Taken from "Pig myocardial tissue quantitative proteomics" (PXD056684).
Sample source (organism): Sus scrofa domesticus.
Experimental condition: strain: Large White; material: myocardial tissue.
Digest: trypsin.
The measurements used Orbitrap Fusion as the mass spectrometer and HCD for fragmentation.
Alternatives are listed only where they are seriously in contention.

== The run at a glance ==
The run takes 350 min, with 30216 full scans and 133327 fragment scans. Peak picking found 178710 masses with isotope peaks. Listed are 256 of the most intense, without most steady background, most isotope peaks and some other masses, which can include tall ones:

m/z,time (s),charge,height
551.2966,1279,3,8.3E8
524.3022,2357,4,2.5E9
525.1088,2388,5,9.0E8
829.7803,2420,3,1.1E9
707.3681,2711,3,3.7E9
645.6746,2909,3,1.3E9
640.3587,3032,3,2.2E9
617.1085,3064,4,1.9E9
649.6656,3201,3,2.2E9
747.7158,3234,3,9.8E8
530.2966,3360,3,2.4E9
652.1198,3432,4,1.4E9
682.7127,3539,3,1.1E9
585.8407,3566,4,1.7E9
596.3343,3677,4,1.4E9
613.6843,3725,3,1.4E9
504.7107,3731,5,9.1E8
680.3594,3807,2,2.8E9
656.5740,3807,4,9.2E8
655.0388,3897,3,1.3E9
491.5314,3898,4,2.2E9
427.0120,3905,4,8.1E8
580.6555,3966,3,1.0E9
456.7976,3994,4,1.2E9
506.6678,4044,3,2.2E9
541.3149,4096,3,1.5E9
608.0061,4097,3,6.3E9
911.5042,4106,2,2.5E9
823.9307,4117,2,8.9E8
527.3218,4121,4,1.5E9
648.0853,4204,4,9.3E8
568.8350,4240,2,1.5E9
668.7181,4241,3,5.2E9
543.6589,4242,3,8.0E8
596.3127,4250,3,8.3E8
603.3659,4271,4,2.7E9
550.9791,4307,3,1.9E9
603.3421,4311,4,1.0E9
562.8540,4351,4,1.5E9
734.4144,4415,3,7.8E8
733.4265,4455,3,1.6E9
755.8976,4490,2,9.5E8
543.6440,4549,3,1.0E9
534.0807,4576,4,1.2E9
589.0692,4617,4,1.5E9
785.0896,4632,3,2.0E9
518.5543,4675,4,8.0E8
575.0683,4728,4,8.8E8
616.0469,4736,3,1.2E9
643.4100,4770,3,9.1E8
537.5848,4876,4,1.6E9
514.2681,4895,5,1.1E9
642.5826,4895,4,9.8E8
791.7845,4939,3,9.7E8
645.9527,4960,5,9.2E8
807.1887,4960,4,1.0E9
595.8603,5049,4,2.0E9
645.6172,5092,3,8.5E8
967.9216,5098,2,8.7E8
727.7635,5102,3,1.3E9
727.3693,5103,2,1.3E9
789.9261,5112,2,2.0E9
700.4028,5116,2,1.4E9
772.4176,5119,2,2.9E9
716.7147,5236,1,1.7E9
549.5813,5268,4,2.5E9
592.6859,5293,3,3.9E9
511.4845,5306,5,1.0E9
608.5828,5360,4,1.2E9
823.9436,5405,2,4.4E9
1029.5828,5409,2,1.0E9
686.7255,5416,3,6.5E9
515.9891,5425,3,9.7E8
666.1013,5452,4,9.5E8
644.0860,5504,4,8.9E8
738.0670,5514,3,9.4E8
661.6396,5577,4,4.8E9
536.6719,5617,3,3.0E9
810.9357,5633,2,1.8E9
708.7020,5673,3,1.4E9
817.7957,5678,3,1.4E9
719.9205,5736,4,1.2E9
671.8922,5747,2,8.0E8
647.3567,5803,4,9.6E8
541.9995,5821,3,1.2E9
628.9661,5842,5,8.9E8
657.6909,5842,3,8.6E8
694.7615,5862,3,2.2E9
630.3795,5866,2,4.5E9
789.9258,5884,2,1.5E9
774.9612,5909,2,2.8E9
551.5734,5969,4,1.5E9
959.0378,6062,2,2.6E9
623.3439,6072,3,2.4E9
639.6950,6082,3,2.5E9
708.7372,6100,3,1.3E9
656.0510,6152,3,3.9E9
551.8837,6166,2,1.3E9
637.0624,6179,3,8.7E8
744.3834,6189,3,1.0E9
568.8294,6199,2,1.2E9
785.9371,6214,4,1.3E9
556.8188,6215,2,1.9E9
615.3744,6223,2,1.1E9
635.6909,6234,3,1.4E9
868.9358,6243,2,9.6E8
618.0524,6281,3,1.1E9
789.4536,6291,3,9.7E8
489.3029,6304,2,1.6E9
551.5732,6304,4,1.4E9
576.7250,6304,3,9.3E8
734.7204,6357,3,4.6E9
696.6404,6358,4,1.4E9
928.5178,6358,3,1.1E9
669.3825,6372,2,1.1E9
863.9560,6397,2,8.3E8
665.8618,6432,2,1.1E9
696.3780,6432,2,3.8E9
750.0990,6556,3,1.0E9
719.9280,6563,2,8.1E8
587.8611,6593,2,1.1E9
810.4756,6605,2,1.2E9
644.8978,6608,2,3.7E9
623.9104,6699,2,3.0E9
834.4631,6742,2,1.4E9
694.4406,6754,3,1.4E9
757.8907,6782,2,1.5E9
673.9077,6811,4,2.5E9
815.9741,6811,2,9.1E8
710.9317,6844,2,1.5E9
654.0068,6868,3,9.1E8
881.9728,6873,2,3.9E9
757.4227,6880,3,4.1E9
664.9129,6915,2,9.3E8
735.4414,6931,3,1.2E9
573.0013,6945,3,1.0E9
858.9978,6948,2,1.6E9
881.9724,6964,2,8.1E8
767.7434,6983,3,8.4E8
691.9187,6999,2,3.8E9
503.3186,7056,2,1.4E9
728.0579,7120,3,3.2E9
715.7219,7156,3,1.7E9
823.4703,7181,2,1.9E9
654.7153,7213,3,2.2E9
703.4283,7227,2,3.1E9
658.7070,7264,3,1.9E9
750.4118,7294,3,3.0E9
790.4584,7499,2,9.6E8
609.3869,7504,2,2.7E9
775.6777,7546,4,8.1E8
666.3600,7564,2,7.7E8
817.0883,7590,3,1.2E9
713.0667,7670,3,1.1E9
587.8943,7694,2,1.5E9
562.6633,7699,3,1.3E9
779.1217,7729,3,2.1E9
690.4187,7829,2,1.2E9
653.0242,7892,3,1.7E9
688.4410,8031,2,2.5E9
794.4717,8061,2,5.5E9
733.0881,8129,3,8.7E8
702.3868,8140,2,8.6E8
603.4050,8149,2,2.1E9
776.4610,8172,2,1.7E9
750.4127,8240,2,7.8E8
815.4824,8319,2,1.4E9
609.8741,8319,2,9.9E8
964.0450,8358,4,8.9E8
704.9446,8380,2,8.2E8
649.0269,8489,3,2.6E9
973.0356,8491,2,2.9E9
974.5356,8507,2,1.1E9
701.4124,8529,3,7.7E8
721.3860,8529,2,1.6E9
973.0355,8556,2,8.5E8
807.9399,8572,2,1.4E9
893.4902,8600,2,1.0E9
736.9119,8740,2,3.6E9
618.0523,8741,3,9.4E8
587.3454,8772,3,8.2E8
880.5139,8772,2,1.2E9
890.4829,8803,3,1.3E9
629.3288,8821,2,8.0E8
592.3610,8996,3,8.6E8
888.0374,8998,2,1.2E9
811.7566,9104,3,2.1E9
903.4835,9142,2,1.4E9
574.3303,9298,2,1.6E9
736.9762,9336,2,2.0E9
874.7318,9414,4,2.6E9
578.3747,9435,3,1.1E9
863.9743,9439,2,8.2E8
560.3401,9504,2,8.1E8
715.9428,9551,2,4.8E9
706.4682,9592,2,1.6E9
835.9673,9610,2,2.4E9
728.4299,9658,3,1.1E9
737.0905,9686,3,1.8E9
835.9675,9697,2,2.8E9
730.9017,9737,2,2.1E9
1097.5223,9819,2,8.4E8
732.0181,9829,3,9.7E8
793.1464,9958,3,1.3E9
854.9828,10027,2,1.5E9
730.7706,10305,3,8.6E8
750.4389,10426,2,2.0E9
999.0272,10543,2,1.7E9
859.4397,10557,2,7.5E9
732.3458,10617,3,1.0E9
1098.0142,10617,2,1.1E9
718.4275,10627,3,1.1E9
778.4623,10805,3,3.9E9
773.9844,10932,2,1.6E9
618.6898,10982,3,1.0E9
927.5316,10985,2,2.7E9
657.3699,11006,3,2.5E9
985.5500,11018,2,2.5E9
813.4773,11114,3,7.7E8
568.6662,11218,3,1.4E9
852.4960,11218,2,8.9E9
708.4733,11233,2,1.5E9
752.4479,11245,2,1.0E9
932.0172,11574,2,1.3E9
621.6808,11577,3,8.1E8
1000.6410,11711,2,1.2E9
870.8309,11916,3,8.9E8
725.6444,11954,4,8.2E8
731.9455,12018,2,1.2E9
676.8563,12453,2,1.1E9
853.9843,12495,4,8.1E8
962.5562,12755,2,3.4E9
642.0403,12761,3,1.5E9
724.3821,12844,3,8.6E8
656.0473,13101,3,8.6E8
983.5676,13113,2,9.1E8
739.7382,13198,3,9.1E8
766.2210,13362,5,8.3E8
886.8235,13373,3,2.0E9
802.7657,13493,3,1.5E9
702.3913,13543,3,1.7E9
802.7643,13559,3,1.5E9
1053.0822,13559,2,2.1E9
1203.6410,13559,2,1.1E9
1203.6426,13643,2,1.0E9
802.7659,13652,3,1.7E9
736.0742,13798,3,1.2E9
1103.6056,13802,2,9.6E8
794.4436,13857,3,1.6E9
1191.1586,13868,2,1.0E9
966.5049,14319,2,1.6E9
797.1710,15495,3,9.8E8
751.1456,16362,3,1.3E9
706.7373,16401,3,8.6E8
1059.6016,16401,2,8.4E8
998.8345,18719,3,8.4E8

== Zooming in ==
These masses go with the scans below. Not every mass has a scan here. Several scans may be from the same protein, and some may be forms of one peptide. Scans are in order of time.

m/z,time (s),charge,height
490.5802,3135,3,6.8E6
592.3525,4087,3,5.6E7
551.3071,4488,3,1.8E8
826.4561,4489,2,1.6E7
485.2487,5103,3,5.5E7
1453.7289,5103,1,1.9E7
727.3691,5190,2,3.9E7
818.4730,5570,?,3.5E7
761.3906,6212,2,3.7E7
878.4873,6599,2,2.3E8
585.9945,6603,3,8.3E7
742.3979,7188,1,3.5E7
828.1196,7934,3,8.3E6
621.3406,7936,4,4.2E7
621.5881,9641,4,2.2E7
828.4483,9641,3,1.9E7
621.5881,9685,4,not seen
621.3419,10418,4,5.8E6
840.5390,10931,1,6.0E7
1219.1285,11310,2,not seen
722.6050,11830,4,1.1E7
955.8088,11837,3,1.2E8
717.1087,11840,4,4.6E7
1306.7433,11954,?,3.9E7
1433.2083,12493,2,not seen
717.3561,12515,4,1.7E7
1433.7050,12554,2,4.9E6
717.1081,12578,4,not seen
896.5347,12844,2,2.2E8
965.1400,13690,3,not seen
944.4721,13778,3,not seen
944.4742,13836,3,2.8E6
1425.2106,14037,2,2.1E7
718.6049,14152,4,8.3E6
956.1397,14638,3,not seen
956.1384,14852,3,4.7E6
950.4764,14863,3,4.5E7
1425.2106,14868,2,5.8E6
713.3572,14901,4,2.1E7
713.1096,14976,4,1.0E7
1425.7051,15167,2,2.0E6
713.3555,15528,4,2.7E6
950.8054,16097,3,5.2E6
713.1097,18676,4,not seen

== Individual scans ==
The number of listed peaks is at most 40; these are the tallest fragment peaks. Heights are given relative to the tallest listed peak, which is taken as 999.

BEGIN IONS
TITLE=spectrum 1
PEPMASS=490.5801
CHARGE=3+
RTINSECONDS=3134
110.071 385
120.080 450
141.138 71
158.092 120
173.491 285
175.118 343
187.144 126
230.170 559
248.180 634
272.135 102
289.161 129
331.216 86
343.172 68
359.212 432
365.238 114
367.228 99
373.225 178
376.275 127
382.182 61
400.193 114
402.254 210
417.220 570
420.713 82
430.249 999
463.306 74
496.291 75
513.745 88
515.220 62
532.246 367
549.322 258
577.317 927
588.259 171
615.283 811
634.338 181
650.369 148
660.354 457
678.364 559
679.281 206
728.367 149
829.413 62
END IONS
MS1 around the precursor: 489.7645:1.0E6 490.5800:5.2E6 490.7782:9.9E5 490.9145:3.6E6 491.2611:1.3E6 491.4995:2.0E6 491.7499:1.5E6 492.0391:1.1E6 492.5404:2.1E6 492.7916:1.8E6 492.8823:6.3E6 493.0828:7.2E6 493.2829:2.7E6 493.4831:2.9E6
Assignments: 175.118 is y1, 289.161 is y2, 417.220 is y3, 532.246 is y4, 679.281 is y5, 359.212 is b1, 430.249 is b2, 577.317 is b3, 678.364 is b4, 158.092 is y1-NH3, 272.135 is y2-NH3, 400.193 is y3-NH3, 515.220 is y4-NH3, 615.283 is y5-CH4SO, 728.367 is y6-CH4SO, 829.413 is y7-CH4SO, 660.354 is b4-H2O, 331.216 is a1, 402.254 is a2, 549.322 is a3, 650.369 is a4, 120.080 is immonium F, 230.170 is whole tag
Rank 1: [+229.1629]-EAFTIM[+15.9949]DQNR (confidence 90%); or [+229.1629]-EAFTLM[+15.9949]DQNR (confidence 5%)
The sequence fits with Ile and with Leu.

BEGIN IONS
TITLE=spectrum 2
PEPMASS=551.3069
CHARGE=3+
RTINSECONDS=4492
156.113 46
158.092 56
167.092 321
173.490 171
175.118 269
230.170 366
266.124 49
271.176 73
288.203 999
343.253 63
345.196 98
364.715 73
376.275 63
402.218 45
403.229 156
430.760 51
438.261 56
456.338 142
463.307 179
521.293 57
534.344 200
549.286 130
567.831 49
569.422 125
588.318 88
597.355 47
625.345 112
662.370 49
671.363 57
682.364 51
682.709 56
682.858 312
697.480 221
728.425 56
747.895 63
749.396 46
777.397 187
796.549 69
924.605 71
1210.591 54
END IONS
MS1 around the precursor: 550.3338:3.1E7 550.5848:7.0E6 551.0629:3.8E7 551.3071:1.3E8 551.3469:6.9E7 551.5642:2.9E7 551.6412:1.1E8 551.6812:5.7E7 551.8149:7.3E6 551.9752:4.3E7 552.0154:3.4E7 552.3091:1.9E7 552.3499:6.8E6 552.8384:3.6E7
Assignments: 175.118 is y1, 288.203 is y2, 403.229 is y3, 438.261 is y5++, 345.196 is b1, 402.218 is b2, 549.286 is b3, 662.370 is b4, 777.397 is b5, 567.831 is b6++, 625.345 is b7++, 682.858 is b8++, 158.092 is y1-NH3, 271.176 is y2-NH3, 521.293 is a3, 588.318 is internal DK[+229.1629]N[+0.9840], 230.170 is whole tag
Rank 1: [+229.1629]-DGFIDK[+229.1629]N[+0.9840]DLR (confidence 99%)

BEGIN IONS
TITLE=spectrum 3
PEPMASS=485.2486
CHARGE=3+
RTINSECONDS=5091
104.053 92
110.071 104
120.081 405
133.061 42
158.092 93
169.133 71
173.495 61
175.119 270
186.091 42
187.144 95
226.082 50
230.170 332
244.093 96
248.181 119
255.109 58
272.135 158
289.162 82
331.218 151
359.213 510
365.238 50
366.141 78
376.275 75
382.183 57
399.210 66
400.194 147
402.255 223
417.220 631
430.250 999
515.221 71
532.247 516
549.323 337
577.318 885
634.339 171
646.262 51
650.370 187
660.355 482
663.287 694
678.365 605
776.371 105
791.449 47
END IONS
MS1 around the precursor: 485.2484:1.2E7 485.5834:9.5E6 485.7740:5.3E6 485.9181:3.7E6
Compared with scan 1, this peptide measures about 15.99 Da lighter. Shared peaks include that scan's b1, b2, b3, b4, y1, y2, y3 and y4. Shifted by that mass: scan 1's y5 to 663.287.
Assignments: 175.119 is y1, 289.162 is y2, 417.220 is y3, 532.247 is y4, 663.287 is y5, 776.371 is y6, 359.213 is b1, 430.250 is b2, 577.318 is b3, 678.365 is b4, 791.449 is b5, 158.092 is y1-NH3, 272.135 is y2-NH3, 399.210 is y3-H2O, 400.194 is y3-NH3, 515.221 is y4-NH3, 646.262 is y5-NH3, 660.355 is b4-H2O, 331.218 is a1, 402.255 is a2, 549.323 is a3, 650.370 is a4, 244.093 is internal DQ, 104.053 is immonium M, 120.081 is immonium F, 230.170 is whole tag
Rank 1: [+229.1629]-EAFTIMDQNR (confidence 90%); or [+229.1629]-EAFTLMDQNR (confidence 5%)
The sequence fits with Ile and with Leu.

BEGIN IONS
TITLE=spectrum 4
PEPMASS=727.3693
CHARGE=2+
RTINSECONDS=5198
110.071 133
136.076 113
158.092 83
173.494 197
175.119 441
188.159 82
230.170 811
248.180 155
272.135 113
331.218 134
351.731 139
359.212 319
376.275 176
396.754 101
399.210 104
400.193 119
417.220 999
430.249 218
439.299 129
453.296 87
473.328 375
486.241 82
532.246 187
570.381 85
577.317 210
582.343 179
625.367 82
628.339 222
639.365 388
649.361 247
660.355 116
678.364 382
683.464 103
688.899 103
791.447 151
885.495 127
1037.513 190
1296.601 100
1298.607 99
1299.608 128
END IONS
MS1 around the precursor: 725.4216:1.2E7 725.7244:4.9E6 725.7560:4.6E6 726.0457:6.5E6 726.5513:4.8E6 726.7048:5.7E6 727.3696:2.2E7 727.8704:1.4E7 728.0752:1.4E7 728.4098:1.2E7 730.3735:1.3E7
Same neutral mass as scan 3, in a different charge state, but 2 min later. Shared peaks include that scan's b1, b2, b3, b4, b5, y1, y3 and y4.
Assignments: 175.119 is y1, 417.220 is y3, 532.246 is y4, 359.212 is b1, 430.249 is b2, 577.317 is b3, 678.364 is b4, 791.447 is b5, 1037.513 is b7, 158.092 is y1-NH3, 272.135 is y2-NH3, 399.210 is y3-H2O, 400.193 is y3-NH3, 660.355 is b4-H2O, 331.218 is a1, 230.170 is whole tag
Rank 1: [+229.1629]-EAFTIMDQNR (confidence 90%); or [+229.1629]-EAFTLMDQNR (confidence 5%)
The sequence fits with Ile and with Leu.

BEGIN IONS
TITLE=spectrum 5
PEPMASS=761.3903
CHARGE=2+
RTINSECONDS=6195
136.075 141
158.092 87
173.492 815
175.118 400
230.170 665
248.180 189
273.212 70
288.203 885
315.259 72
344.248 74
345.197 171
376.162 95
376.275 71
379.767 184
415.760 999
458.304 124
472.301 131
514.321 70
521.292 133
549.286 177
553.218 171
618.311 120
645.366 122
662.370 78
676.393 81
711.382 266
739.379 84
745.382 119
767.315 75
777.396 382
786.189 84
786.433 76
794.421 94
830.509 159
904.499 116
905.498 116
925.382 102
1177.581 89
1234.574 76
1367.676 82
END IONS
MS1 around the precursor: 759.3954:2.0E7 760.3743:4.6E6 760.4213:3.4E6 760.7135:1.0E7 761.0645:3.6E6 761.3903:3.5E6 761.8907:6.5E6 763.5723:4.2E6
Compared with scan 2, the neutral mass is about 130.13 Da lighter. Shared peaks include scan 2's b1, b3, b4, b5, y1 and y2.
Assignments: 175.118 is y1, 288.203 is y2, 745.382 is y5, 1177.581 is y9, 345.197 is b1, 549.286 is b3, 662.370 is b4, 777.396 is b5, 1234.574 is b8, 158.092 is y1-NH3, 521.292 is a3, 230.170 is whole tag
Rank 1: [+229.1629]-DGFIDK[+100.0160]NDLR (confidence 85%)

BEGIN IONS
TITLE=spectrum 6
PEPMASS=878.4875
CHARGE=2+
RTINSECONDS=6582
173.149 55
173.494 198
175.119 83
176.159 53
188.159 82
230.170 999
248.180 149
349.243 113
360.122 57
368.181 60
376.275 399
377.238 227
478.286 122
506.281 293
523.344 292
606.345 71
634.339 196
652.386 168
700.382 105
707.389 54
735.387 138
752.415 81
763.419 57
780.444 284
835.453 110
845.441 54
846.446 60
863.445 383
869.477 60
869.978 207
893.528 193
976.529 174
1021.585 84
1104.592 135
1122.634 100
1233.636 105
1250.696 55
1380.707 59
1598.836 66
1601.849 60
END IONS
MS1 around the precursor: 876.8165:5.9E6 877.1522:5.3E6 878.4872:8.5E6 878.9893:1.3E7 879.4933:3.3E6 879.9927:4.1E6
Assignments: 376.275 is y1, 523.344 is y2, 652.386 is y3, 780.444 is y4, 893.528 is y5, 1021.585 is y6, 1122.634 is y7, 1250.696 is y8, 377.238 is b1, 506.281 is b2, 634.339 is b3, 735.387 is b4, 863.445 is b5, 976.529 is b6, 1104.592 is b7, 1233.636 is b8, 1380.707 is b9, 763.419 is y4-NH3, 845.441 is b5-H2O, 349.243 is a1, 478.286 is a2, 606.345 is a3, 707.389 is a4, 835.453 is a5, 869.477 is parent-H2O++, 869.978 is parent-NH3++, 230.170 is whole tag
Rank 1: [+229.1629]-FEQTQIQEFK[+229.1629] (confidence 99%)

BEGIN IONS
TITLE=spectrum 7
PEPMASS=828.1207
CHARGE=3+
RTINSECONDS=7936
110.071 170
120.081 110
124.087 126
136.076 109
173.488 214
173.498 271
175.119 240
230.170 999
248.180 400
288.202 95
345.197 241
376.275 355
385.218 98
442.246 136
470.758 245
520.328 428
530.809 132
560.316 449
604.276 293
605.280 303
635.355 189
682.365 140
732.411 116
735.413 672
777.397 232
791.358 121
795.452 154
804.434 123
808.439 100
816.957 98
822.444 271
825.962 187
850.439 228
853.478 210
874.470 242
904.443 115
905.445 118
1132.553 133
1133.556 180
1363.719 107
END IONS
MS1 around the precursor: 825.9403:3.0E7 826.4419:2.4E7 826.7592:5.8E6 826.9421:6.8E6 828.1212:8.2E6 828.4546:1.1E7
Compared with scan 2, the neutral mass is about 830.44 Da heavier. The peaks in common include scan 2's b1, b5 and y1. Moved by the same mass, divided by the ion's charge: that scan's y5++ to 853.478 (y13++ here).
Assignments: 175.119 is y1, 735.413 is y7, 850.439 is y8, 560.316 is y10++, 853.478 is y13++, 345.197 is b1, 777.397 is b5, 1363.719 is b8, 682.365 is b8++, 816.957 is b10++, 874.470 is b11++, 808.439 is b10-NH3++, 822.444 is parent-NH3+++, 385.218 is internal DLR, 120.081 is immonium F, 230.170 is whole tag
Rank 1: [+229.1629]-DGFIDK[+229.1629]NDLRDTFAALGR (confidence 90%)

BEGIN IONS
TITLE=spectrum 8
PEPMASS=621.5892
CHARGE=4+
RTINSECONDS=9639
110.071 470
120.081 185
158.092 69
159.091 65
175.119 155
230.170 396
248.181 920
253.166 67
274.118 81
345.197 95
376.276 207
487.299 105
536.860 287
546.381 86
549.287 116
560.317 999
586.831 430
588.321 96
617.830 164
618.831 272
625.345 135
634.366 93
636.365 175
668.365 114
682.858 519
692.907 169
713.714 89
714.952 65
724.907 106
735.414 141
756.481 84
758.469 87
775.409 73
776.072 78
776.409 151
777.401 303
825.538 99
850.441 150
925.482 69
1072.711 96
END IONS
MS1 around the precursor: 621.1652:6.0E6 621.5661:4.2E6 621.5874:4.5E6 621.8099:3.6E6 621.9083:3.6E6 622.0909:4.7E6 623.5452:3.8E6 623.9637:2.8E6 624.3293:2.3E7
Against scan 7, the neutral mass is about 0.99 Da heavier. Recurring here: that scan's b1, b5, y1, y7, y8 and y10++. Moved by the same mass, divided by the ion's charge: that scan's b8++ to 682.858.
Assignments: 175.119 is y1, 487.299 is y5, 634.366 is y6, 735.414 is y7, 850.441 is y8, 560.317 is y10++, 617.830 is y11++, 345.197 is b1, 549.287 is b3, 777.401 is b5, 625.345 is b7++, 682.858 is b8++, 925.482 is b12++, 713.714 is b15+++, 158.092 is y1-NH3, 588.321 is internal DK[+229.1629]N[+0.9840], 120.081 is immonium F, 230.170 is whole tag
Rank 1: [+229.1629]-DGFIDK[+229.1629]N[+0.9840]DLRDTFAALGR (confidence 99%)

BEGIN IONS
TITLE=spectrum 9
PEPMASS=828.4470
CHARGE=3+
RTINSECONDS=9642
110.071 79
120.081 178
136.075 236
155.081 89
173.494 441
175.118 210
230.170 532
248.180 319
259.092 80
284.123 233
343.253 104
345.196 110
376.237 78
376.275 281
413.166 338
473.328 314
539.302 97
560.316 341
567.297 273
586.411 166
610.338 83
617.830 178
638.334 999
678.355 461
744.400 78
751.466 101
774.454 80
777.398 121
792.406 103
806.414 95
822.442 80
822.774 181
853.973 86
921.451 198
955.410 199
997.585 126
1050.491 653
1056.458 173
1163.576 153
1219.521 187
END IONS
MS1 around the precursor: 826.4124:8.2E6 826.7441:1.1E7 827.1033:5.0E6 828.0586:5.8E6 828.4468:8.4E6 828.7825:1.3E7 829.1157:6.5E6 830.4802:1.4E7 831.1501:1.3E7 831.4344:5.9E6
Same neutral mass as scan 8, at another charge and at about the same time. Recurring here: scan 8's b1, b5, y1, y10++ and y11++.
Assignments: 175.118 is y1, 560.316 is y10++, 617.830 is y11++, 853.973 is y13++, 345.196 is b1, 777.398 is b5, 822.442 is parent-H2O+++, 822.774 is parent-NH3+++, 120.081 is immonium F, 230.170 is whole tag
Rank 1: [+229.1629]-DGFIDK[+229.1629]N[+0.9840]DLRDTFAALGR (confidence 80%)

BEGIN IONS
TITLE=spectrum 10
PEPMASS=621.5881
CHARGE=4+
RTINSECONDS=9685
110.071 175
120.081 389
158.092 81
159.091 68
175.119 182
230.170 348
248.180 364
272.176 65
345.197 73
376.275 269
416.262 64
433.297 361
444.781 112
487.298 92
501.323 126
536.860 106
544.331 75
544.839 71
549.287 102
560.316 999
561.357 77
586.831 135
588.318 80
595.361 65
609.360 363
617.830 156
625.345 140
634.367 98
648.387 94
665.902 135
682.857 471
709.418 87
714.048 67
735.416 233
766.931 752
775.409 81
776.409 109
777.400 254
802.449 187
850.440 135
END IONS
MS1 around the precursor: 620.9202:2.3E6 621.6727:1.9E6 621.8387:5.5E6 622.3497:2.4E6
Same precursor as scan 8. The peaks in common include that scan's b8++, y1, y5, y6, y7, y8, y10++ and y11++.
Assignments: 175.119 is y1, 416.262 is y4, 487.298 is y5, 634.367 is y6, 735.416 is y7, 850.440 is y8, 560.316 is y10++, 617.830 is y11++, 345.197 is b1, 549.287 is b3, 777.400 is b5, 625.345 is b7++, 682.857 is b8++, 158.092 is y1-NH3, 588.318 is internal DK[+229.1629]N[+0.9840], 120.081 is immonium F, 230.170 is whole tag
Rank 1: [+229.1629]-DGFIDK[+229.1629]N[+0.9840]DLRDTFAALGR (confidence 99%)

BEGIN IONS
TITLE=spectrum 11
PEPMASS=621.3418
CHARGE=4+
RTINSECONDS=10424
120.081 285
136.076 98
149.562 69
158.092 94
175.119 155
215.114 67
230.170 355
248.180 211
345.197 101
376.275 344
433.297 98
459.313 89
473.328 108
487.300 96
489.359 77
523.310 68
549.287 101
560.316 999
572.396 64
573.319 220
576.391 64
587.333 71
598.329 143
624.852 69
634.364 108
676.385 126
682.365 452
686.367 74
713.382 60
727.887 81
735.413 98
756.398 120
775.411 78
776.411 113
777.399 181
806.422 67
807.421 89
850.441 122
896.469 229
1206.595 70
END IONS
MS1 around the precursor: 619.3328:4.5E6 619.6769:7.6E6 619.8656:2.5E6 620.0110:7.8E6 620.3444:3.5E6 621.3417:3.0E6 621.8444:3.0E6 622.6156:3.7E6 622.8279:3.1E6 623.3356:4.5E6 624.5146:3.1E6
The same neutral mass as scan 7, at another charge, but 41 min later. Recurring here: scan 7's b1, b5, b8++, y1, y7, y8 and y10++.
Assignments: 175.119 is y1, 487.300 is y5, 634.364 is y6, 735.413 is y7, 850.441 is y8, 560.316 is y10++, 345.197 is b1, 549.287 is b3, 777.399 is b5, 624.852 is b7++, 682.365 is b8++, 713.382 is b15+++, 158.092 is y1-NH3, 215.114 is y2-NH3, 587.333 is internal DK[+229.1629]N, 120.081 is immonium F, 230.170 is whole tag
Rank 1: [+229.1629]-DGFIDK[+229.1629]NDLRDTFAALGR (confidence 99%)

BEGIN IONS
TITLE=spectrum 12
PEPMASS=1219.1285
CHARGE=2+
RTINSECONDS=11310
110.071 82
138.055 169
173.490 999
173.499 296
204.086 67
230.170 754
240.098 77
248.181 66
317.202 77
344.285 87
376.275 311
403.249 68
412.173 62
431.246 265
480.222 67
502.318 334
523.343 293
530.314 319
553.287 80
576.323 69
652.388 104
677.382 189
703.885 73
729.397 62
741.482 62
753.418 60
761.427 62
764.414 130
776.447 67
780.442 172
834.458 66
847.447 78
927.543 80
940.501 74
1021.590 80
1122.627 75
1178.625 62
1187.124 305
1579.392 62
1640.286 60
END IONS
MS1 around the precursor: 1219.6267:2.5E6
Compared with scan 6, this peptide measures about 681.28 Da heavier. Recurring here: scan 6's y1, y2, y3, y4, y6 and y7.
Assignments: 376.275 is y1, 523.343 is y2, 652.388 is y3, 780.442 is y4, 1021.590 is y6, 1122.627 is y7, 317.202 is b1, 431.246 is b2, 530.314 is b3, 677.382 is b4, 764.414 is b5, 847.447 is b6-CH4SO, 403.249 is a2, 502.318 is a3, 1187.124 is parent-CH4SO++, 230.170 is whole tag
Rank 1: [+229.1629]-SNVFSM[+15.9949]FEQTQIQEFK[+229.1629] (confidence 99%)

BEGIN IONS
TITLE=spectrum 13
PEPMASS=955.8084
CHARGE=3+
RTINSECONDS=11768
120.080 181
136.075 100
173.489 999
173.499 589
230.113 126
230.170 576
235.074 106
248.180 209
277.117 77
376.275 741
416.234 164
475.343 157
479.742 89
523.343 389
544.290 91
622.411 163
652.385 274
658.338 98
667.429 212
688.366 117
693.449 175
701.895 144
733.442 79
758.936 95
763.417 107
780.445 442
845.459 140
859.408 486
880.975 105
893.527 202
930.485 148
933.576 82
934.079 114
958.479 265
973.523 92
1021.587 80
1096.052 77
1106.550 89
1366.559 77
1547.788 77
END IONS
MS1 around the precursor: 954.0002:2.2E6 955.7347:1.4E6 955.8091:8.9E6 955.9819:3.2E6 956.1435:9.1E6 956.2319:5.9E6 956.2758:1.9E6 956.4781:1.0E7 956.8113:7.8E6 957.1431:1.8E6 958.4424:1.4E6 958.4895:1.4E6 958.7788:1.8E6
Relative to scan 12, the neutral mass is about 428.16 Da heavier. Recurring here: that scan's y1, y2, y3, y4 and y6. Moved by the same mass: that scan's b2 to 859.408 (b7 here), b3 to 958.479 (b8 here).
Assignments: 376.275 is y1, 523.343 is y2, 652.385 is y3, 780.445 is y4, 893.527 is y5, 1021.587 is y6, 416.234 is b2, 544.290 is b4, 658.338 is b5, 859.408 is b7, 958.479 is b8, 763.417 is y4-NH3, 930.485 is a8, 230.113 is internal QT, 235.074 is internal SM[+15.9949], 277.117 is internal FE, 120.080 is immonium F, 230.170 is whole tag
Rank 1: [+229.1629]-ADGANSNVFSM[+15.9949]FEQTQIQEFK[+229.1629] (confidence 99%)

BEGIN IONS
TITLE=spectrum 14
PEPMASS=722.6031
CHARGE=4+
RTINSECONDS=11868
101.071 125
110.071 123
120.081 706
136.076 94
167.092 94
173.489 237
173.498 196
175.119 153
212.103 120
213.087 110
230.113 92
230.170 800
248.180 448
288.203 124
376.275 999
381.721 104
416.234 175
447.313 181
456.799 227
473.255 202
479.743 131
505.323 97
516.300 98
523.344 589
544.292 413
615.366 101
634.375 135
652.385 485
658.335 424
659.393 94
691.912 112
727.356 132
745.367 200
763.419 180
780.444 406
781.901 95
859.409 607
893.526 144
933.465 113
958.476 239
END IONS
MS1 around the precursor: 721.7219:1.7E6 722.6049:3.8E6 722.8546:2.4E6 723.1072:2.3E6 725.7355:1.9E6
Compared with scan 13, the neutral mass is about 21.98 Da heavier. Recurring here: scan 13's b5, b7, b8, y1, y2, y3, y4 and y5.
Assignments: 376.275 is y1, 523.344 is y2, 652.385 is y3, 780.444 is y4, 893.526 is y5, 416.234 is b2, 473.255 is b3, 544.292 is b4, 658.335 is b5, 745.367 is b6, 859.409 is b7, 958.476 is b8, 634.375 is y3-H2O, 763.419 is y4-NH3, 381.721 is y4-H2O++, 727.356 is b6-H2O, 516.300 is a4, 212.103 is internal QT-H2O, 230.113 is internal QT, 101.071 is immonium Q, 120.081 is immonium F, 230.170 is whole tag
Rank 1: [+229.1629]-ADGANSNVFSM[+15.9949]FEQTQIQEFK[+229.1629] plus a sodium ion in place of a proton (+21.982 Da), site not determined (confidence 90%)

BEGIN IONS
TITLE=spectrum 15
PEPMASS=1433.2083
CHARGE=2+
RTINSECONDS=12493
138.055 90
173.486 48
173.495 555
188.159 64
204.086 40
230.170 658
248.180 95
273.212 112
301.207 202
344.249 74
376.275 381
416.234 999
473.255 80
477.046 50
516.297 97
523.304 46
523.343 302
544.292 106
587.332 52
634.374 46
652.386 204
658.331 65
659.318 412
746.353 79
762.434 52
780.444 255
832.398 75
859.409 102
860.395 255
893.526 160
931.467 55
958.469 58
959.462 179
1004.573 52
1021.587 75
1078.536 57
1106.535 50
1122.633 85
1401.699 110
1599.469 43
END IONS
Same neutral mass as scan 13, in a different charge state, but 12 min later. Shared peaks include that scan's b7, b8, y1, y2, y3, y4, y5 and y6.
Assignments: 376.275 is y1, 523.343 is y2, 652.386 is y3, 780.444 is y4, 893.526 is y5, 1021.587 is y6, 1122.633 is y7, 301.207 is b1, 416.234 is b2, 473.255 is b3, 544.292 is b4, 658.331 is b5, 859.409 is b7, 958.469 is b8, 634.374 is y3-H2O, 762.434 is y4-H2O, 273.212 is a1, 516.297 is a4, 230.170 is whole tag
Rank 1: [+229.1629]-ADGANSNVFSM[+15.9949]FEQTQIQEFK[+229.1629] (confidence 99%)

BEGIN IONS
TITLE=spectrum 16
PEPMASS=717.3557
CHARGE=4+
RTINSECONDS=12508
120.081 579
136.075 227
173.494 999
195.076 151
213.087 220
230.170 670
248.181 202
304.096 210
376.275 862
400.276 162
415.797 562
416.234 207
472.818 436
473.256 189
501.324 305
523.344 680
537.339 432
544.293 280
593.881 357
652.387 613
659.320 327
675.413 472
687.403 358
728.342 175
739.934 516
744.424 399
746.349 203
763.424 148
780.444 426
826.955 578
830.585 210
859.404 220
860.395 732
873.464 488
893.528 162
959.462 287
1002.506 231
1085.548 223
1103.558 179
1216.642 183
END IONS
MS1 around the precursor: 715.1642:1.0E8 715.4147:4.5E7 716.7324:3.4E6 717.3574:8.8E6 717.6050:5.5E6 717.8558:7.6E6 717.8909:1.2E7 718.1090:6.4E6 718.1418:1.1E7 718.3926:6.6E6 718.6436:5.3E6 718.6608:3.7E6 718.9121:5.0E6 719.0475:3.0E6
Compared with scan 13, this peptide measures about 0.99 Da heavier. Recurring here: scan 13's b2, b4, y1, y2, y3, y4 and y5. Moved by the same mass: scan 13's b5 to 659.320, b7 to 860.395, b8 to 959.462.
Assignments: 376.275 is y1, 523.344 is y2, 652.387 is y3, 780.444 is y4, 893.528 is y5, 416.234 is b2, 473.256 is b3, 544.293 is b4, 659.320 is b5, 746.349 is b6, 860.395 is b7, 959.462 is b8, 763.424 is y4-NH3, 728.342 is b6-H2O, 120.081 is immonium F, 230.170 is whole tag
Rank 1: [+229.1629]-ADGAN[+0.9840]SNVFSM[+15.9949]FEQTQIQEFK[+229.1629] (confidence 99%)

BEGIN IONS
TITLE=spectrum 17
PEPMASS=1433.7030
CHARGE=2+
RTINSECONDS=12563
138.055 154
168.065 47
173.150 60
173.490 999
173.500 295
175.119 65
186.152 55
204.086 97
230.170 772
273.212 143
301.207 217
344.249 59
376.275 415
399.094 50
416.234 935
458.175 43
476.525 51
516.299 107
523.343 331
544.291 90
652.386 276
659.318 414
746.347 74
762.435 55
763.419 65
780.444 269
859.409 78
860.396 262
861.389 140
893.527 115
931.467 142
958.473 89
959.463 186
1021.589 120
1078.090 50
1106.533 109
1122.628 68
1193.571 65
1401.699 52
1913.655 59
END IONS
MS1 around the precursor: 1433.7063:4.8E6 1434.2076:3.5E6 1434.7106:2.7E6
Same neutral mass as scan 16, at another charge. The peaks in common include that scan's b6, b7, b8, y1, y2, y3, y4 and y5.
Assignments: 376.275 is y1, 523.343 is y2, 652.386 is y3, 780.444 is y4, 893.527 is y5, 1021.589 is y6, 1122.628 is y7, 301.207 is b1, 416.234 is b2, 544.291 is b4, 659.318 is b5, 746.347 is b6, 860.396 is b7, 959.463 is b8, 1106.533 is b9, 1193.571 is b10, 762.435 is y4-H2O, 763.419 is y4-NH3, 273.212 is a1, 516.299 is a4, 931.467 is a8, 1401.699 is parent-CH4SO++, 230.170 is whole tag
Rank 1: [+229.1629]-ADGAN[+0.9840]SNVFSM[+15.9949]FEQTQIQEFK[+229.1629] (confidence 99%)

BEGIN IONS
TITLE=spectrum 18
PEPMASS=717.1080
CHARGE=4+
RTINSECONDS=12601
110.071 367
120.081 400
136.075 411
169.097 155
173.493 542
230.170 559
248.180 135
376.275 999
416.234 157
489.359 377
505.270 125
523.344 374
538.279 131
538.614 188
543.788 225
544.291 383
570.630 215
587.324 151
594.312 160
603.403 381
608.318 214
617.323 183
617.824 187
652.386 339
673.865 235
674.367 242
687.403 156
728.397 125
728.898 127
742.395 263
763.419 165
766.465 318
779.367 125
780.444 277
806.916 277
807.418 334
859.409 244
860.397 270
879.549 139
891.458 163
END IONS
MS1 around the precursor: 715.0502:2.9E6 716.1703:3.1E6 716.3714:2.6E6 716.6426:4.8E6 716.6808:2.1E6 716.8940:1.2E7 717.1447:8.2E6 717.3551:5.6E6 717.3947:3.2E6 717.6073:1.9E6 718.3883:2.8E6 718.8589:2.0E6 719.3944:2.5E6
The same neutral mass as scan 13, in a different charge state, but 14 min later. Shared peaks include that scan's b2, b4, b7, y1, y2, y3 and y4.
Assignments: 376.275 is y1, 523.344 is y2, 652.386 is y3, 780.444 is y4, 416.234 is b2, 544.291 is b4, 859.409 is b7, 763.419 is y4-NH3, 120.081 is immonium F, 230.170 is whole tag
Rank 1: [+229.1629]-ADGANSNVFSM[+15.9949]FEQTQIQEFK[+229.1629] (confidence 90%)

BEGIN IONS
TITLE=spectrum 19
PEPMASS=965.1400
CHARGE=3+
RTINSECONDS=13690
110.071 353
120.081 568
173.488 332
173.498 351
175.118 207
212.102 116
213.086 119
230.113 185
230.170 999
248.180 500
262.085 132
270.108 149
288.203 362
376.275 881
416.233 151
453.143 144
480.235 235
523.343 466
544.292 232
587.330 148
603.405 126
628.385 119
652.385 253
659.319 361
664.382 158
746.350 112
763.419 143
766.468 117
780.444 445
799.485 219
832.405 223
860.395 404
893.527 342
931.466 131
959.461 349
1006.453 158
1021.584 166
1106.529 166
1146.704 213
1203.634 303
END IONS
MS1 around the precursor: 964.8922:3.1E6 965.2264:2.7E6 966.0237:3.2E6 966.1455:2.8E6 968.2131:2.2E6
Assignments: 376.275 is y1, 523.343 is y2, 652.385 is y3, 780.444 is y4, 893.527 is y5, 1021.584 is y6, 416.233 is b2, 544.292 is b4, 763.419 is y4-NH3, 959.461 is parent-NH3+++, 120.081 is immonium F, 230.170 is whole tag
Rank 1: [+229.1629]-ADGANS[+27.9949]NVFSM[+15.9949]FEQTQIQEFK[+229.1629] (confidence 20%); or [+229.1629]-ADGANSNVFS[+27.9949]M[+15.9949]FEQTQIQEFK[+229.1629] (confidence 15%)
Too few site-determining ions to place the modification firmly.

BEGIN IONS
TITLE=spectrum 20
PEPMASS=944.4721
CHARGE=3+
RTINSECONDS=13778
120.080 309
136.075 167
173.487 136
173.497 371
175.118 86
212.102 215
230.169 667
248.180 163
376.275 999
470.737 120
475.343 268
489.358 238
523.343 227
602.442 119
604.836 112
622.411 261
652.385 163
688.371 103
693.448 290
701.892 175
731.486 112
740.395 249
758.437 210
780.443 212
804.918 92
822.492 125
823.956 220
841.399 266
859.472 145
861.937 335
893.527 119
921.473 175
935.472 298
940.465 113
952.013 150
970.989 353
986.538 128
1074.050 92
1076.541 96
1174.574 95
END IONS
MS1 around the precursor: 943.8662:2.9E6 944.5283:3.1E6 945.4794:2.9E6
Assignments: 376.275 is y1, 523.343 is y2, 652.385 is y3, 780.443 is y4, 893.527 is y5, 841.399 is b7, 940.465 is b8, 1174.574 is b10, 120.080 is immonium F, 230.169 is whole tag
Rank 1: [+229.1629]-AD[-18.0106]GANSNVFSMFEQTQIQEFK[+229.1629] (confidence 30%); or [+229.1629]-ADGANS[-18.0106]NVFSMFEQTQIQEFK[+229.1629] (confidence 5%)
Too few site-determining ions to place the modification firmly.

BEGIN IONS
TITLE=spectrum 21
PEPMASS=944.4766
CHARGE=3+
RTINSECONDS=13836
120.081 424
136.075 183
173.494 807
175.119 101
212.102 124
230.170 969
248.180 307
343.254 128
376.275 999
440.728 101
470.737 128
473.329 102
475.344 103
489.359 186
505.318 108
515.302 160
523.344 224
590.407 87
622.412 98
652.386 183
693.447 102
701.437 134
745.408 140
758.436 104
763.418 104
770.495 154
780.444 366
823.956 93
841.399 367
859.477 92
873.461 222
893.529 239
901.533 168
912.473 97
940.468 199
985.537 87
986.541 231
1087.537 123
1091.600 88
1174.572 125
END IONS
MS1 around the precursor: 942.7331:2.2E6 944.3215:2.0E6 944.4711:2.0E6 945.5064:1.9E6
Assignments: 376.275 is y1, 523.344 is y2, 652.386 is y3, 780.444 is y4, 893.529 is y5, 841.399 is b7, 940.468 is b8, 1087.537 is b9, 1174.572 is b10, 763.418 is y4-NH3, 912.473 is a8, 120.081 is immonium F, 230.170 is whole tag
Rank 1: [+229.1629]-AD[-18.0106]GANSNVFSMFEQTQIQEFK[+229.1629] (confidence 30%); or [+229.1629]-ADGANS[-18.0106]NVFSMFEQTQIQEFK[+229.1629] (confidence 5%)
Too few site-determining ions to place the modification firmly.

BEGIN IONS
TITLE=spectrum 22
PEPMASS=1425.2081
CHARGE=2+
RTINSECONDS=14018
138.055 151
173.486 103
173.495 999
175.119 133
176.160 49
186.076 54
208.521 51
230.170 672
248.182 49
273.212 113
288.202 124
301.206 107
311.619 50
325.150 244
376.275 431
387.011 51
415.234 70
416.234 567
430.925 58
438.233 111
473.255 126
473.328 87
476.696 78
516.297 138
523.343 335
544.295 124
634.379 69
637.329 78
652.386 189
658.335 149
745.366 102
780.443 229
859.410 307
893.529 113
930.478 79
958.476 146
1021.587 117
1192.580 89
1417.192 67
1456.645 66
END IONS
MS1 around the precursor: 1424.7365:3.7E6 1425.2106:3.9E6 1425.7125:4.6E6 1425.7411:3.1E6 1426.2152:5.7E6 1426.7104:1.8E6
Compared with scan 15, the neutral mass is about 16.00 Da lighter. Recurring here: scan 15's b7, b8, y1, y2, y3, y4, y5 and y6.
Assignments: 376.275 is y1, 523.343 is y2, 652.386 is y3, 780.443 is y4, 893.529 is y5, 1021.587 is y6, 301.206 is b1, 416.234 is b2, 473.255 is b3, 544.295 is b4, 658.335 is b5, 745.366 is b6, 859.410 is b7, 958.476 is b8, 1192.580 is b10, 634.379 is y3-H2O, 273.212 is a1, 516.297 is a4, 930.478 is a8, 230.170 is whole tag
Rank 1: [+229.1629]-ADGANSNVFSMFEQTQIQEFK[+229.1629] (confidence 99%)

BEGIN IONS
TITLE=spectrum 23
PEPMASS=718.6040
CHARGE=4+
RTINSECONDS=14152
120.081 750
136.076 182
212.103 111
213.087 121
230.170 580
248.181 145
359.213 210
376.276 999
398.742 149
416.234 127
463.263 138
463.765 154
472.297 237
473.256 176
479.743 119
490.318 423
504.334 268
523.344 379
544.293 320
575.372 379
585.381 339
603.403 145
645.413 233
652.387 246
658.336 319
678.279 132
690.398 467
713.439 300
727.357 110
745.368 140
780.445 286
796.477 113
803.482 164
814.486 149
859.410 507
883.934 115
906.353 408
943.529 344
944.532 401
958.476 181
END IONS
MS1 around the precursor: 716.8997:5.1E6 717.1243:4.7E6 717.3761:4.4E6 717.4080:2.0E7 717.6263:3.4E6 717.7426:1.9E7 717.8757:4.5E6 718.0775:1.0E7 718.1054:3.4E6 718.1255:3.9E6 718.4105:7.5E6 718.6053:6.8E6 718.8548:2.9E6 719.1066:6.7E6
Relative to scan 14, the neutral mass is about 16.00 Da lighter. Shared peaks include that scan's b5, b6, b7, b8, y1, y2, y3 and y4.
Assignments: 376.276 is y1, 523.344 is y2, 652.387 is y3, 780.445 is y4, 883.934 is y12++, 416.234 is b2, 473.256 is b3, 544.293 is b4, 658.336 is b5, 745.368 is b6, 859.410 is b7, 958.476 is b8, 727.357 is b6-H2O, 120.081 is immonium F, 230.170 is whole tag
Rank 1: [+229.1629]-ADGANSNVFSMFEQTQIQEFK[+229.1629] with a sodium ion in place of a proton (+21.982 Da) (unlocalised) (confidence 90%)

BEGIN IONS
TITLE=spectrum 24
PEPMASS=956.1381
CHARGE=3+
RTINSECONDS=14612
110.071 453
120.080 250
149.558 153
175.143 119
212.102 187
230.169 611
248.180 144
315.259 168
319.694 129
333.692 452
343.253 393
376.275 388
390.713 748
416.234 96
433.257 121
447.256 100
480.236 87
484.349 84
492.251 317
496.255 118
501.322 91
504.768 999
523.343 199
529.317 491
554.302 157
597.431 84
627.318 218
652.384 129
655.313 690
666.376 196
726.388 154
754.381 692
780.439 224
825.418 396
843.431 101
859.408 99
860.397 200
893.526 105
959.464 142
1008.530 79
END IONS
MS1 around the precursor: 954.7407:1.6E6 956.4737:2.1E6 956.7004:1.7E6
Assignments: 376.275 is y1, 523.343 is y2, 652.384 is y3, 780.439 is y4, 893.526 is y5, 416.234 is b2, 860.397 is b7, 959.464 is b8, 120.080 is immonium F, 230.169 is whole tag
Rank 1: [+229.1629]-ADGANSN[+0.9840]VFSM[+15.9949]FEQTQIQEFK[+229.1629] (confidence 45%); or [+229.1629]-ADGAN[+0.9840]SNVFSM[+15.9949]FEQTQIQEFK[+229.1629] (confidence 45%)
Too few site-determining ions to place the modification firmly.

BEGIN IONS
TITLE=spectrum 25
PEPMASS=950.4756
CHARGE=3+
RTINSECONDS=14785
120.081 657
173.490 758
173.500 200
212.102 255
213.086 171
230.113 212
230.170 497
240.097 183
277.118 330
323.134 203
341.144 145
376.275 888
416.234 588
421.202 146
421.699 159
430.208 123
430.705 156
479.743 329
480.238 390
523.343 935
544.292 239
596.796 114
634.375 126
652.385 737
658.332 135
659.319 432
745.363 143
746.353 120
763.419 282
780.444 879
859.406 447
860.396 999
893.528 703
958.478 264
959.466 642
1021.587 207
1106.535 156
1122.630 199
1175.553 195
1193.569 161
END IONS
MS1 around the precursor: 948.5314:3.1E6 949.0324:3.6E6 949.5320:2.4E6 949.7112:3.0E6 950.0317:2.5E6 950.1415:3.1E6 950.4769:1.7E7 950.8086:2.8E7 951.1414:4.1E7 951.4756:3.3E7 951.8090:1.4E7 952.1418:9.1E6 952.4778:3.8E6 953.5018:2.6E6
The same neutral mass as scan 22, in a different charge state, but 13 min later. The peaks in common include that scan's b7, b8, y1, y2, y3, y4, y5 and y6.
Assignments: 376.275 is y1, 523.343 is y2, 652.385 is y3, 780.444 is y4, 893.528 is y5, 1021.587 is y6, 1122.630 is y7, 416.234 is b2, 544.292 is b4, 658.332 is b5, 745.363 is b6, 859.406 is b7, 958.478 is b8, 634.375 is y3-H2O, 763.419 is y4-NH3, 1175.553 is b10-NH3, 212.102 is internal QT-H2O, 230.113 is internal QT, 277.118 is internal FE, 120.081 is immonium F, 230.170 is whole tag
Rank 1: [+229.1629]-ADGANSNVFSMFEQTQIQEFK[+229.1629] (confidence 99%)

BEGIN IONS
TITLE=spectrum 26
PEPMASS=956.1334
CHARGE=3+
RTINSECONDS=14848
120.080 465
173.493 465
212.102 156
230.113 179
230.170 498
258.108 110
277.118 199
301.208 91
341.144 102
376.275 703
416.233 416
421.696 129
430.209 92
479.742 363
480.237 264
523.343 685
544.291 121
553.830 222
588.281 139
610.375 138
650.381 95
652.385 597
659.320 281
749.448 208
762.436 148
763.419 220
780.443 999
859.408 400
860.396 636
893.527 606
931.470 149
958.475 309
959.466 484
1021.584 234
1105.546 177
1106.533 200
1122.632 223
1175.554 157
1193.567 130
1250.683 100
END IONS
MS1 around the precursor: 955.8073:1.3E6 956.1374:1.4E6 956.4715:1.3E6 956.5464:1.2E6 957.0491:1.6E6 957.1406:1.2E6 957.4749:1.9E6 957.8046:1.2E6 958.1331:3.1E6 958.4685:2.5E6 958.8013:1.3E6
Same neutral mass as scan 17, at another charge, but 38 min later. Shared peaks include scan 17's b10, y1, y2, y3, y4, y5, y6 and y7.
Assignments: 376.275 is y1, 523.343 is y2, 652.385 is y3, 780.443 is y4, 893.527 is y5, 1021.584 is y6, 1122.632 is y7, 1250.683 is y8, 301.208 is b1, 416.233 is b2, 544.291 is b4, 659.320 is b5, 860.396 is b7, 959.466 is b8, 1106.533 is b9, 1193.567 is b10, 762.436 is y4-H2O, 763.419 is y4-NH3, 1175.554 is b10-H2O, 931.470 is a8, 212.102 is internal QT-H2O, 230.113 is internal QT, 258.108 is internal EQ, 277.118 is internal FE, 120.080 is immonium F, 230.170 is whole tag
Rank 1: [+229.1629]-ADGAN[+0.9840]SNVFSM[+15.9949]FEQTQIQEFK[+229.1629] (confidence 95%)

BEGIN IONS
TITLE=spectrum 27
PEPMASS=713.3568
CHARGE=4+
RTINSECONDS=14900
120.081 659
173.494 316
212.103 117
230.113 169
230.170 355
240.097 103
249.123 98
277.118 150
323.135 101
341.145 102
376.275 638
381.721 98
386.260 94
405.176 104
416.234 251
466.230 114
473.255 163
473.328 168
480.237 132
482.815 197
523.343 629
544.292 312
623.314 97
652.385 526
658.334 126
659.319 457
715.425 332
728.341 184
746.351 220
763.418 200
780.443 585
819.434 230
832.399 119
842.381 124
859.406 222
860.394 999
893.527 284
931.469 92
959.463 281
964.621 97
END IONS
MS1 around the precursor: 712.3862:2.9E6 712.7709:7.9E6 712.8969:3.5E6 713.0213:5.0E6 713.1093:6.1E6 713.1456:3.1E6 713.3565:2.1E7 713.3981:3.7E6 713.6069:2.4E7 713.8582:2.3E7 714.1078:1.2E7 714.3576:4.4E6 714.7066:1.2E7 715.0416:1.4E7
Against scan 25, the neutral mass is about 0.99 Da heavier. Shared peaks include that scan's b2, b4, y1, y2, y3, y4 and y5. Shifted by that mass: scan 25's b5 to 659.319, b6 to 746.351, b7 to 860.394, b8 to 959.463.
Assignments: 376.275 is y1, 523.343 is y2, 652.385 is y3, 780.443 is y4, 893.527 is y5, 416.234 is b2, 473.255 is b3, 544.292 is b4, 659.319 is b5, 746.351 is b6, 860.394 is b7, 959.463 is b8, 763.418 is y4-NH3, 381.721 is y4-H2O++, 728.341 is b6-H2O, 842.381 is b7-H2O, 832.399 is a7, 931.469 is a8, 212.103 is internal QT-H2O, 230.113 is internal QT, 249.123 is internal FE-CO, 277.118 is internal FE, 405.176 is internal FEQ, 120.081 is immonium F, 230.170 is whole tag
Rank 1: [+229.1629]-ADGAN[+0.9840]SNVFSMFEQTQIQEFK[+229.1629] (confidence 98%)

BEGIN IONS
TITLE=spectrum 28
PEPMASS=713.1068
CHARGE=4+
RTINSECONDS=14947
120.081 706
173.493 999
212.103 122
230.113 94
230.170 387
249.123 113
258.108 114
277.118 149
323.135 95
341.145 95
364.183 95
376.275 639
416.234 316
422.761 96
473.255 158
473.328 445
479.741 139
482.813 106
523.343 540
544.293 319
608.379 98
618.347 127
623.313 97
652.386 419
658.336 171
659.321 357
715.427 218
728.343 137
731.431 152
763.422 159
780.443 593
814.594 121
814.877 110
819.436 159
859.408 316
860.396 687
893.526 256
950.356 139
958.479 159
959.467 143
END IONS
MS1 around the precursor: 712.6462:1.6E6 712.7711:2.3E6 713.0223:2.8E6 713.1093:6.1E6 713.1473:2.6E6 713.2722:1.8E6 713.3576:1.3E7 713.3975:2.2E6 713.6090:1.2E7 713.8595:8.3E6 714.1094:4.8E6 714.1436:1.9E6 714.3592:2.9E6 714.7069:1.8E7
Same neutral mass as scan 22, at another charge, but 15 min later. Recurring here: scan 22's b5, b7, b8, y1, y2, y3, y4 and y5.
Assignments: 376.275 is y1, 523.343 is y2, 652.386 is y3, 780.443 is y4, 893.526 is y5, 416.234 is b2, 473.255 is b3, 544.293 is b4, 658.336 is b5, 859.408 is b7, 958.479 is b8, 763.422 is y4-NH3, 728.343 is b6-NH3, 212.103 is internal QT-H2O, 230.113 is internal QT, 249.123 is internal FE-CO, 258.108 is internal EQ, 277.118 is internal FE, 120.081 is immonium F, 230.170 is whole tag
Rank 1: [+229.1629]-ADGANSNVFSMFEQTQIQEFK[+229.1629] (confidence 99%)

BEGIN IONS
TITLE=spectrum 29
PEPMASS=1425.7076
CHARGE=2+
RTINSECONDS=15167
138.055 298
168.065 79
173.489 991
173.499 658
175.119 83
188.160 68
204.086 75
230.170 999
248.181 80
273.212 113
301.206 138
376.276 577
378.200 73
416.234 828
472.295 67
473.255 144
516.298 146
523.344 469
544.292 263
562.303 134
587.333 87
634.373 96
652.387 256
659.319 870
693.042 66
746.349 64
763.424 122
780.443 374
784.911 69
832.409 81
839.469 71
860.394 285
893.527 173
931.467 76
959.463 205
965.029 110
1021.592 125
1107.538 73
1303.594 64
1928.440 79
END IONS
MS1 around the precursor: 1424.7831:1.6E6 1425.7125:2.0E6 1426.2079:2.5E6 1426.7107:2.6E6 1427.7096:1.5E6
The same neutral mass as scan 27, at another charge, but 4 min later. The peaks in common include that scan's b6, b7, b8, y1, y2, y3, y4 and y5.
Assignments: 376.276 is y1, 523.344 is y2, 652.387 is y3, 780.443 is y4, 893.527 is y5, 1021.592 is y6, 301.206 is b1, 416.234 is b2, 473.255 is b3, 544.292 is b4, 659.319 is b5, 746.349 is b6, 860.394 is b7, 959.463 is b8, 634.373 is y3-H2O, 763.424 is y4-NH3, 273.212 is a1, 516.298 is a4, 931.467 is a8, 230.170 is whole tag
Rank 1: [+229.1629]-ADGAN[+0.9840]SNVFSMFEQTQIQEFK[+229.1629] (confidence 99%)

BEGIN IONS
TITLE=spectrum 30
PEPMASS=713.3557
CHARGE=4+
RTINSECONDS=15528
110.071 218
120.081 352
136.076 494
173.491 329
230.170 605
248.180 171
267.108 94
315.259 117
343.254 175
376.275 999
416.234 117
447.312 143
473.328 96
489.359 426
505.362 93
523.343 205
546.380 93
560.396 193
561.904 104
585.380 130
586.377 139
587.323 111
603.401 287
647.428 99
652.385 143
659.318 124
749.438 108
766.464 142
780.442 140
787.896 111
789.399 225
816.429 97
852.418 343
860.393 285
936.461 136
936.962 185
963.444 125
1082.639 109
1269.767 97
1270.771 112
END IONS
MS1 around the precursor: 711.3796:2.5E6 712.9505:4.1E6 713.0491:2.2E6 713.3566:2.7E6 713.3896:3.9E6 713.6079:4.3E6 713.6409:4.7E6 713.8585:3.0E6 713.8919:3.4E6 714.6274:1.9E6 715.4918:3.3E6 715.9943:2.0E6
Same precursor as scan 27, but 10 min later. Recurring here: that scan's b2, b5, b7, y1, y2, y3 and y4.
Assignments: 376.275 is y1, 523.343 is y2, 652.385 is y3, 780.442 is y4, 416.234 is b2, 659.318 is b5, 860.393 is b7, 120.081 is immonium F, 230.170 is whole tag
Rank 1: [+229.1629]-ADGAN[+0.9840]SNVFSMFEQTQIQEFK[+229.1629] (confidence 85%)

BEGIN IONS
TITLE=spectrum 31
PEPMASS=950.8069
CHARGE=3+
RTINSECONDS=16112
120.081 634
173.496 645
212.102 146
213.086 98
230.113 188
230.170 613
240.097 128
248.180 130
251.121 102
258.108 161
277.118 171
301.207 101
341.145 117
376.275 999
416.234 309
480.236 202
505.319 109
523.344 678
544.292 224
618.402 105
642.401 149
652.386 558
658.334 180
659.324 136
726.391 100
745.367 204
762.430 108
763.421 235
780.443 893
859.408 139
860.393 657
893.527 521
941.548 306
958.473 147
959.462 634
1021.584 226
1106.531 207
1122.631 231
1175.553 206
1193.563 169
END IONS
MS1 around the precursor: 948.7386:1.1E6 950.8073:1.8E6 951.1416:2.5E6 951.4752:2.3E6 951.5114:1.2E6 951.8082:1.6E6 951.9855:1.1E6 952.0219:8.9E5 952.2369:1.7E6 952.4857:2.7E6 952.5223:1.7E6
The same neutral mass as scan 27, at another charge, but 20 min later. A modification may sit on another residue here, which would move the fragments between the two sites. Shared peaks include that scan's b4, b7, b8, y1, y2, y3, y4 and y5.
Assignments: 376.275 is y1, 523.344 is y2, 652.386 is y3, 780.443 is y4, 893.527 is y5, 1021.584 is y6, 1122.631 is y7, 301.207 is b1, 416.234 is b2, 544.292 is b4, 658.334 is b5, 745.367 is b6, 860.393 is b7, 959.462 is b8, 1106.531 is b9, 1193.563 is b10, 762.430 is y4-H2O, 763.421 is y4-NH3, 1175.553 is b10-H2O, 212.102 is internal QT-H2O, 230.113 is internal QT, 240.097 is internal EQ-H2O, 258.108 is internal EQ, 277.118 is internal FE, 120.081 is immonium F, 230.170 is whole tag
Rank 1: [+229.1629]-ADGANSN[+0.9840]VFSMFEQTQIQEFK[+229.1629] (confidence 95%)

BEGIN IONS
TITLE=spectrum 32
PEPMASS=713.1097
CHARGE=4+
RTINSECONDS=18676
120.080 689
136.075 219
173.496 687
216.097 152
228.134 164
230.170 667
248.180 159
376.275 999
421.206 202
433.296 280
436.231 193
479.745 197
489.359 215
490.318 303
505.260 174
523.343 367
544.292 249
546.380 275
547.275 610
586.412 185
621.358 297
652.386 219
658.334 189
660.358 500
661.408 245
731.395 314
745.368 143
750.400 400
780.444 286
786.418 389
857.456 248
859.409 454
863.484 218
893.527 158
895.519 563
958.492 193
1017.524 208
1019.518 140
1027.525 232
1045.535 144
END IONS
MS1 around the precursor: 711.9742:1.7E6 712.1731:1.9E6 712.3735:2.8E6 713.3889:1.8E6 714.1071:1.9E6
Same neutral mass as scan 25, at another charge, but 65 min later. Recurring here: scan 25's b5, b6, b7, y1, y2, y3, y4 and y5.
Assignments: 376.275 is y1, 523.343 is y2, 652.386 is y3, 780.444 is y4, 893.527 is y5, 544.292 is b4, 658.334 is b5, 745.368 is b6, 859.409 is b7, 120.080 is immonium F, 230.170 is whole tag
Rank 1: [+229.1629]-ADGANSNVFSMFEQTQIQEFK[+229.1629] (confidence 99%)

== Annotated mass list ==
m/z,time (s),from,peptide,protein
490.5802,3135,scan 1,[+229.1629]-EAFTIM[+15.9949]DQNR,MYL2
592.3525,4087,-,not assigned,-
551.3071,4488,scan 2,[+229.1629]-DGFIDK[+229.1629]N[+0.9840]DLR,MYL2
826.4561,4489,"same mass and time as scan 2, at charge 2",[+229.1629]-DGFIDK[+229.1629]N[+0.9840]DLR,MYL2
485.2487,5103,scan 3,[+229.1629]-EAFTIMDQNR,MYL2
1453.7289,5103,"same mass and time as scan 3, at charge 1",[+229.1629]-EAFTIMDQNR,MYL2
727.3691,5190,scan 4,[+229.1629]-EAFTIMDQNR,MYL2
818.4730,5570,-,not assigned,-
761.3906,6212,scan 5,[+229.1629]-DGFIDK[+100.0160]NDLR,MYL2
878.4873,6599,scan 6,[+229.1629]-FEQTQIQEFK[+229.1629],MYL2
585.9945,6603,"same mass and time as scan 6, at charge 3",[+229.1629]-FEQTQIQEFK[+229.1629],MYL2
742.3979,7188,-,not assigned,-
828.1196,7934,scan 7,[+229.1629]-DGFIDK[+229.1629]NDLRDTFAALGR,MYL2
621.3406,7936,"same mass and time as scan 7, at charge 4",[+229.1629]-DGFIDK[+229.1629]NDLRDTFAALGR,MYL2
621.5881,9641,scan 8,[+229.1629]-DGFIDK[+229.1629]N[+0.9840]DLRDTFAALGR,MYL2
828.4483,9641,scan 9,[+229.1629]-DGFIDK[+229.1629]N[+0.9840]DLRDTFAALGR (uncertain),"MYL2, if the peptide is right"
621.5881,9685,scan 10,[+229.1629]-DGFIDK[+229.1629]N[+0.9840]DLRDTFAALGR,MYL2
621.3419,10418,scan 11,[+229.1629]-DGFIDK[+229.1629]NDLRDTFAALGR,MYL2
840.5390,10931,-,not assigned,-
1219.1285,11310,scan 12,[+229.1629]-SNVFSM[+15.9949]FEQTQIQEFK[+229.1629],MYL2
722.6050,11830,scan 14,"[+229.1629]-ADGANSNVFSM[+15.9949]FEQTQIQEFK[+229.1629], carrying a sodium ion in place of a proton (+21.982 Da) at an undetermined site",MYL2
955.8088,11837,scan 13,[+229.1629]-ADGANSNVFSM[+15.9949]FEQTQIQEFK[+229.1629],MYL2
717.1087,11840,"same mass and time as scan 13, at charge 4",[+229.1629]-ADGANSNVFSM[+15.9949]FEQTQIQEFK[+229.1629],MYL2
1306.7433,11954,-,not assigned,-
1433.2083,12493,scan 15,[+229.1629]-ADGANSNVFSM[+15.9949]FEQTQIQEFK[+229.1629],MYL2
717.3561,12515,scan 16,[+229.1629]-ADGAN[+0.9840]SNVFSM[+15.9949]FEQTQIQEFK[+229.1629],MYL2
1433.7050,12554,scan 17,[+229.1629]-ADGAN[+0.9840]SNVFSM[+15.9949]FEQTQIQEFK[+229.1629],MYL2
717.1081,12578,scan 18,[+229.1629]-ADGANSNVFSM[+15.9949]FEQTQIQEFK[+229.1629],MYL2
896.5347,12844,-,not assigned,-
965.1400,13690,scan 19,[+229.1629]-ADGANS[+27.9949]NVFSM[+15.9949]FEQTQIQEFK[+229.1629] (only a guess),"MYL2, if the peptide is right"
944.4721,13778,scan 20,[+229.1629]-AD[-18.0106]GANSNVFSMFEQTQIQEFK[+229.1629] (only a guess),"MYL2, if the peptide is right"
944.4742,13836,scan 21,[+229.1629]-AD[-18.0106]GANSNVFSMFEQTQIQEFK[+229.1629] (only a guess),"MYL2, if the peptide is right"
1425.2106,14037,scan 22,[+229.1629]-ADGANSNVFSMFEQTQIQEFK[+229.1629],MYL2
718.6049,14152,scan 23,[+229.1629]-ADGANSNVFSMFEQTQIQEFK[+229.1629] + a sodium ion in place of a proton (+21.982 Da) (site open),MYL2
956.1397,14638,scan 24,[+229.1629]-ADGANSN[+0.9840]VFSM[+15.9949]FEQTQIQEFK[+229.1629] (site uncertain),MYL2
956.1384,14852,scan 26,[+229.1629]-ADGAN[+0.9840]SNVFSM[+15.9949]FEQTQIQEFK[+229.1629],MYL2
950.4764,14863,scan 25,[+229.1629]-ADGANSNVFSMFEQTQIQEFK[+229.1629],MYL2
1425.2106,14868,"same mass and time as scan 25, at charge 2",[+229.1629]-ADGANSNVFSMFEQTQIQEFK[+229.1629],MYL2
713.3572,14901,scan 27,[+229.1629]-ADGAN[+0.9840]SNVFSMFEQTQIQEFK[+229.1629],MYL2
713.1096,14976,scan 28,[+229.1629]-ADGANSNVFSMFEQTQIQEFK[+229.1629],MYL2
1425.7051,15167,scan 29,[+229.1629]-ADGAN[+0.9840]SNVFSMFEQTQIQEFK[+229.1629],MYL2
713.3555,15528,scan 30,[+229.1629]-ADGAN[+0.9840]SNVFSMFEQTQIQEFK[+229.1629],MYL2
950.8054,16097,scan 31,[+229.1629]-ADGANSN[+0.9840]VFSMFEQTQIQEFK[+229.1629],MYL2
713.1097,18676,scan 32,[+229.1629]-ADGANSNVFSMFEQTQIQEFK[+229.1629],MYL2

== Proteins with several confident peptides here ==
- Scans 1, 2, 3, 4, 5, 6, 7, 8, 10, 11, 12, 13, 14, 15, 16, 17, 18, 22, 23, 24, 25, 26, 27, 28, 29, 30, 31 and 32: 6 peptides of MYL2 (MYL2, Q8MHY0). These scans cover residues 10-58 of its 166 residues. Scans 9, 19, 20 and 21 may belong here too.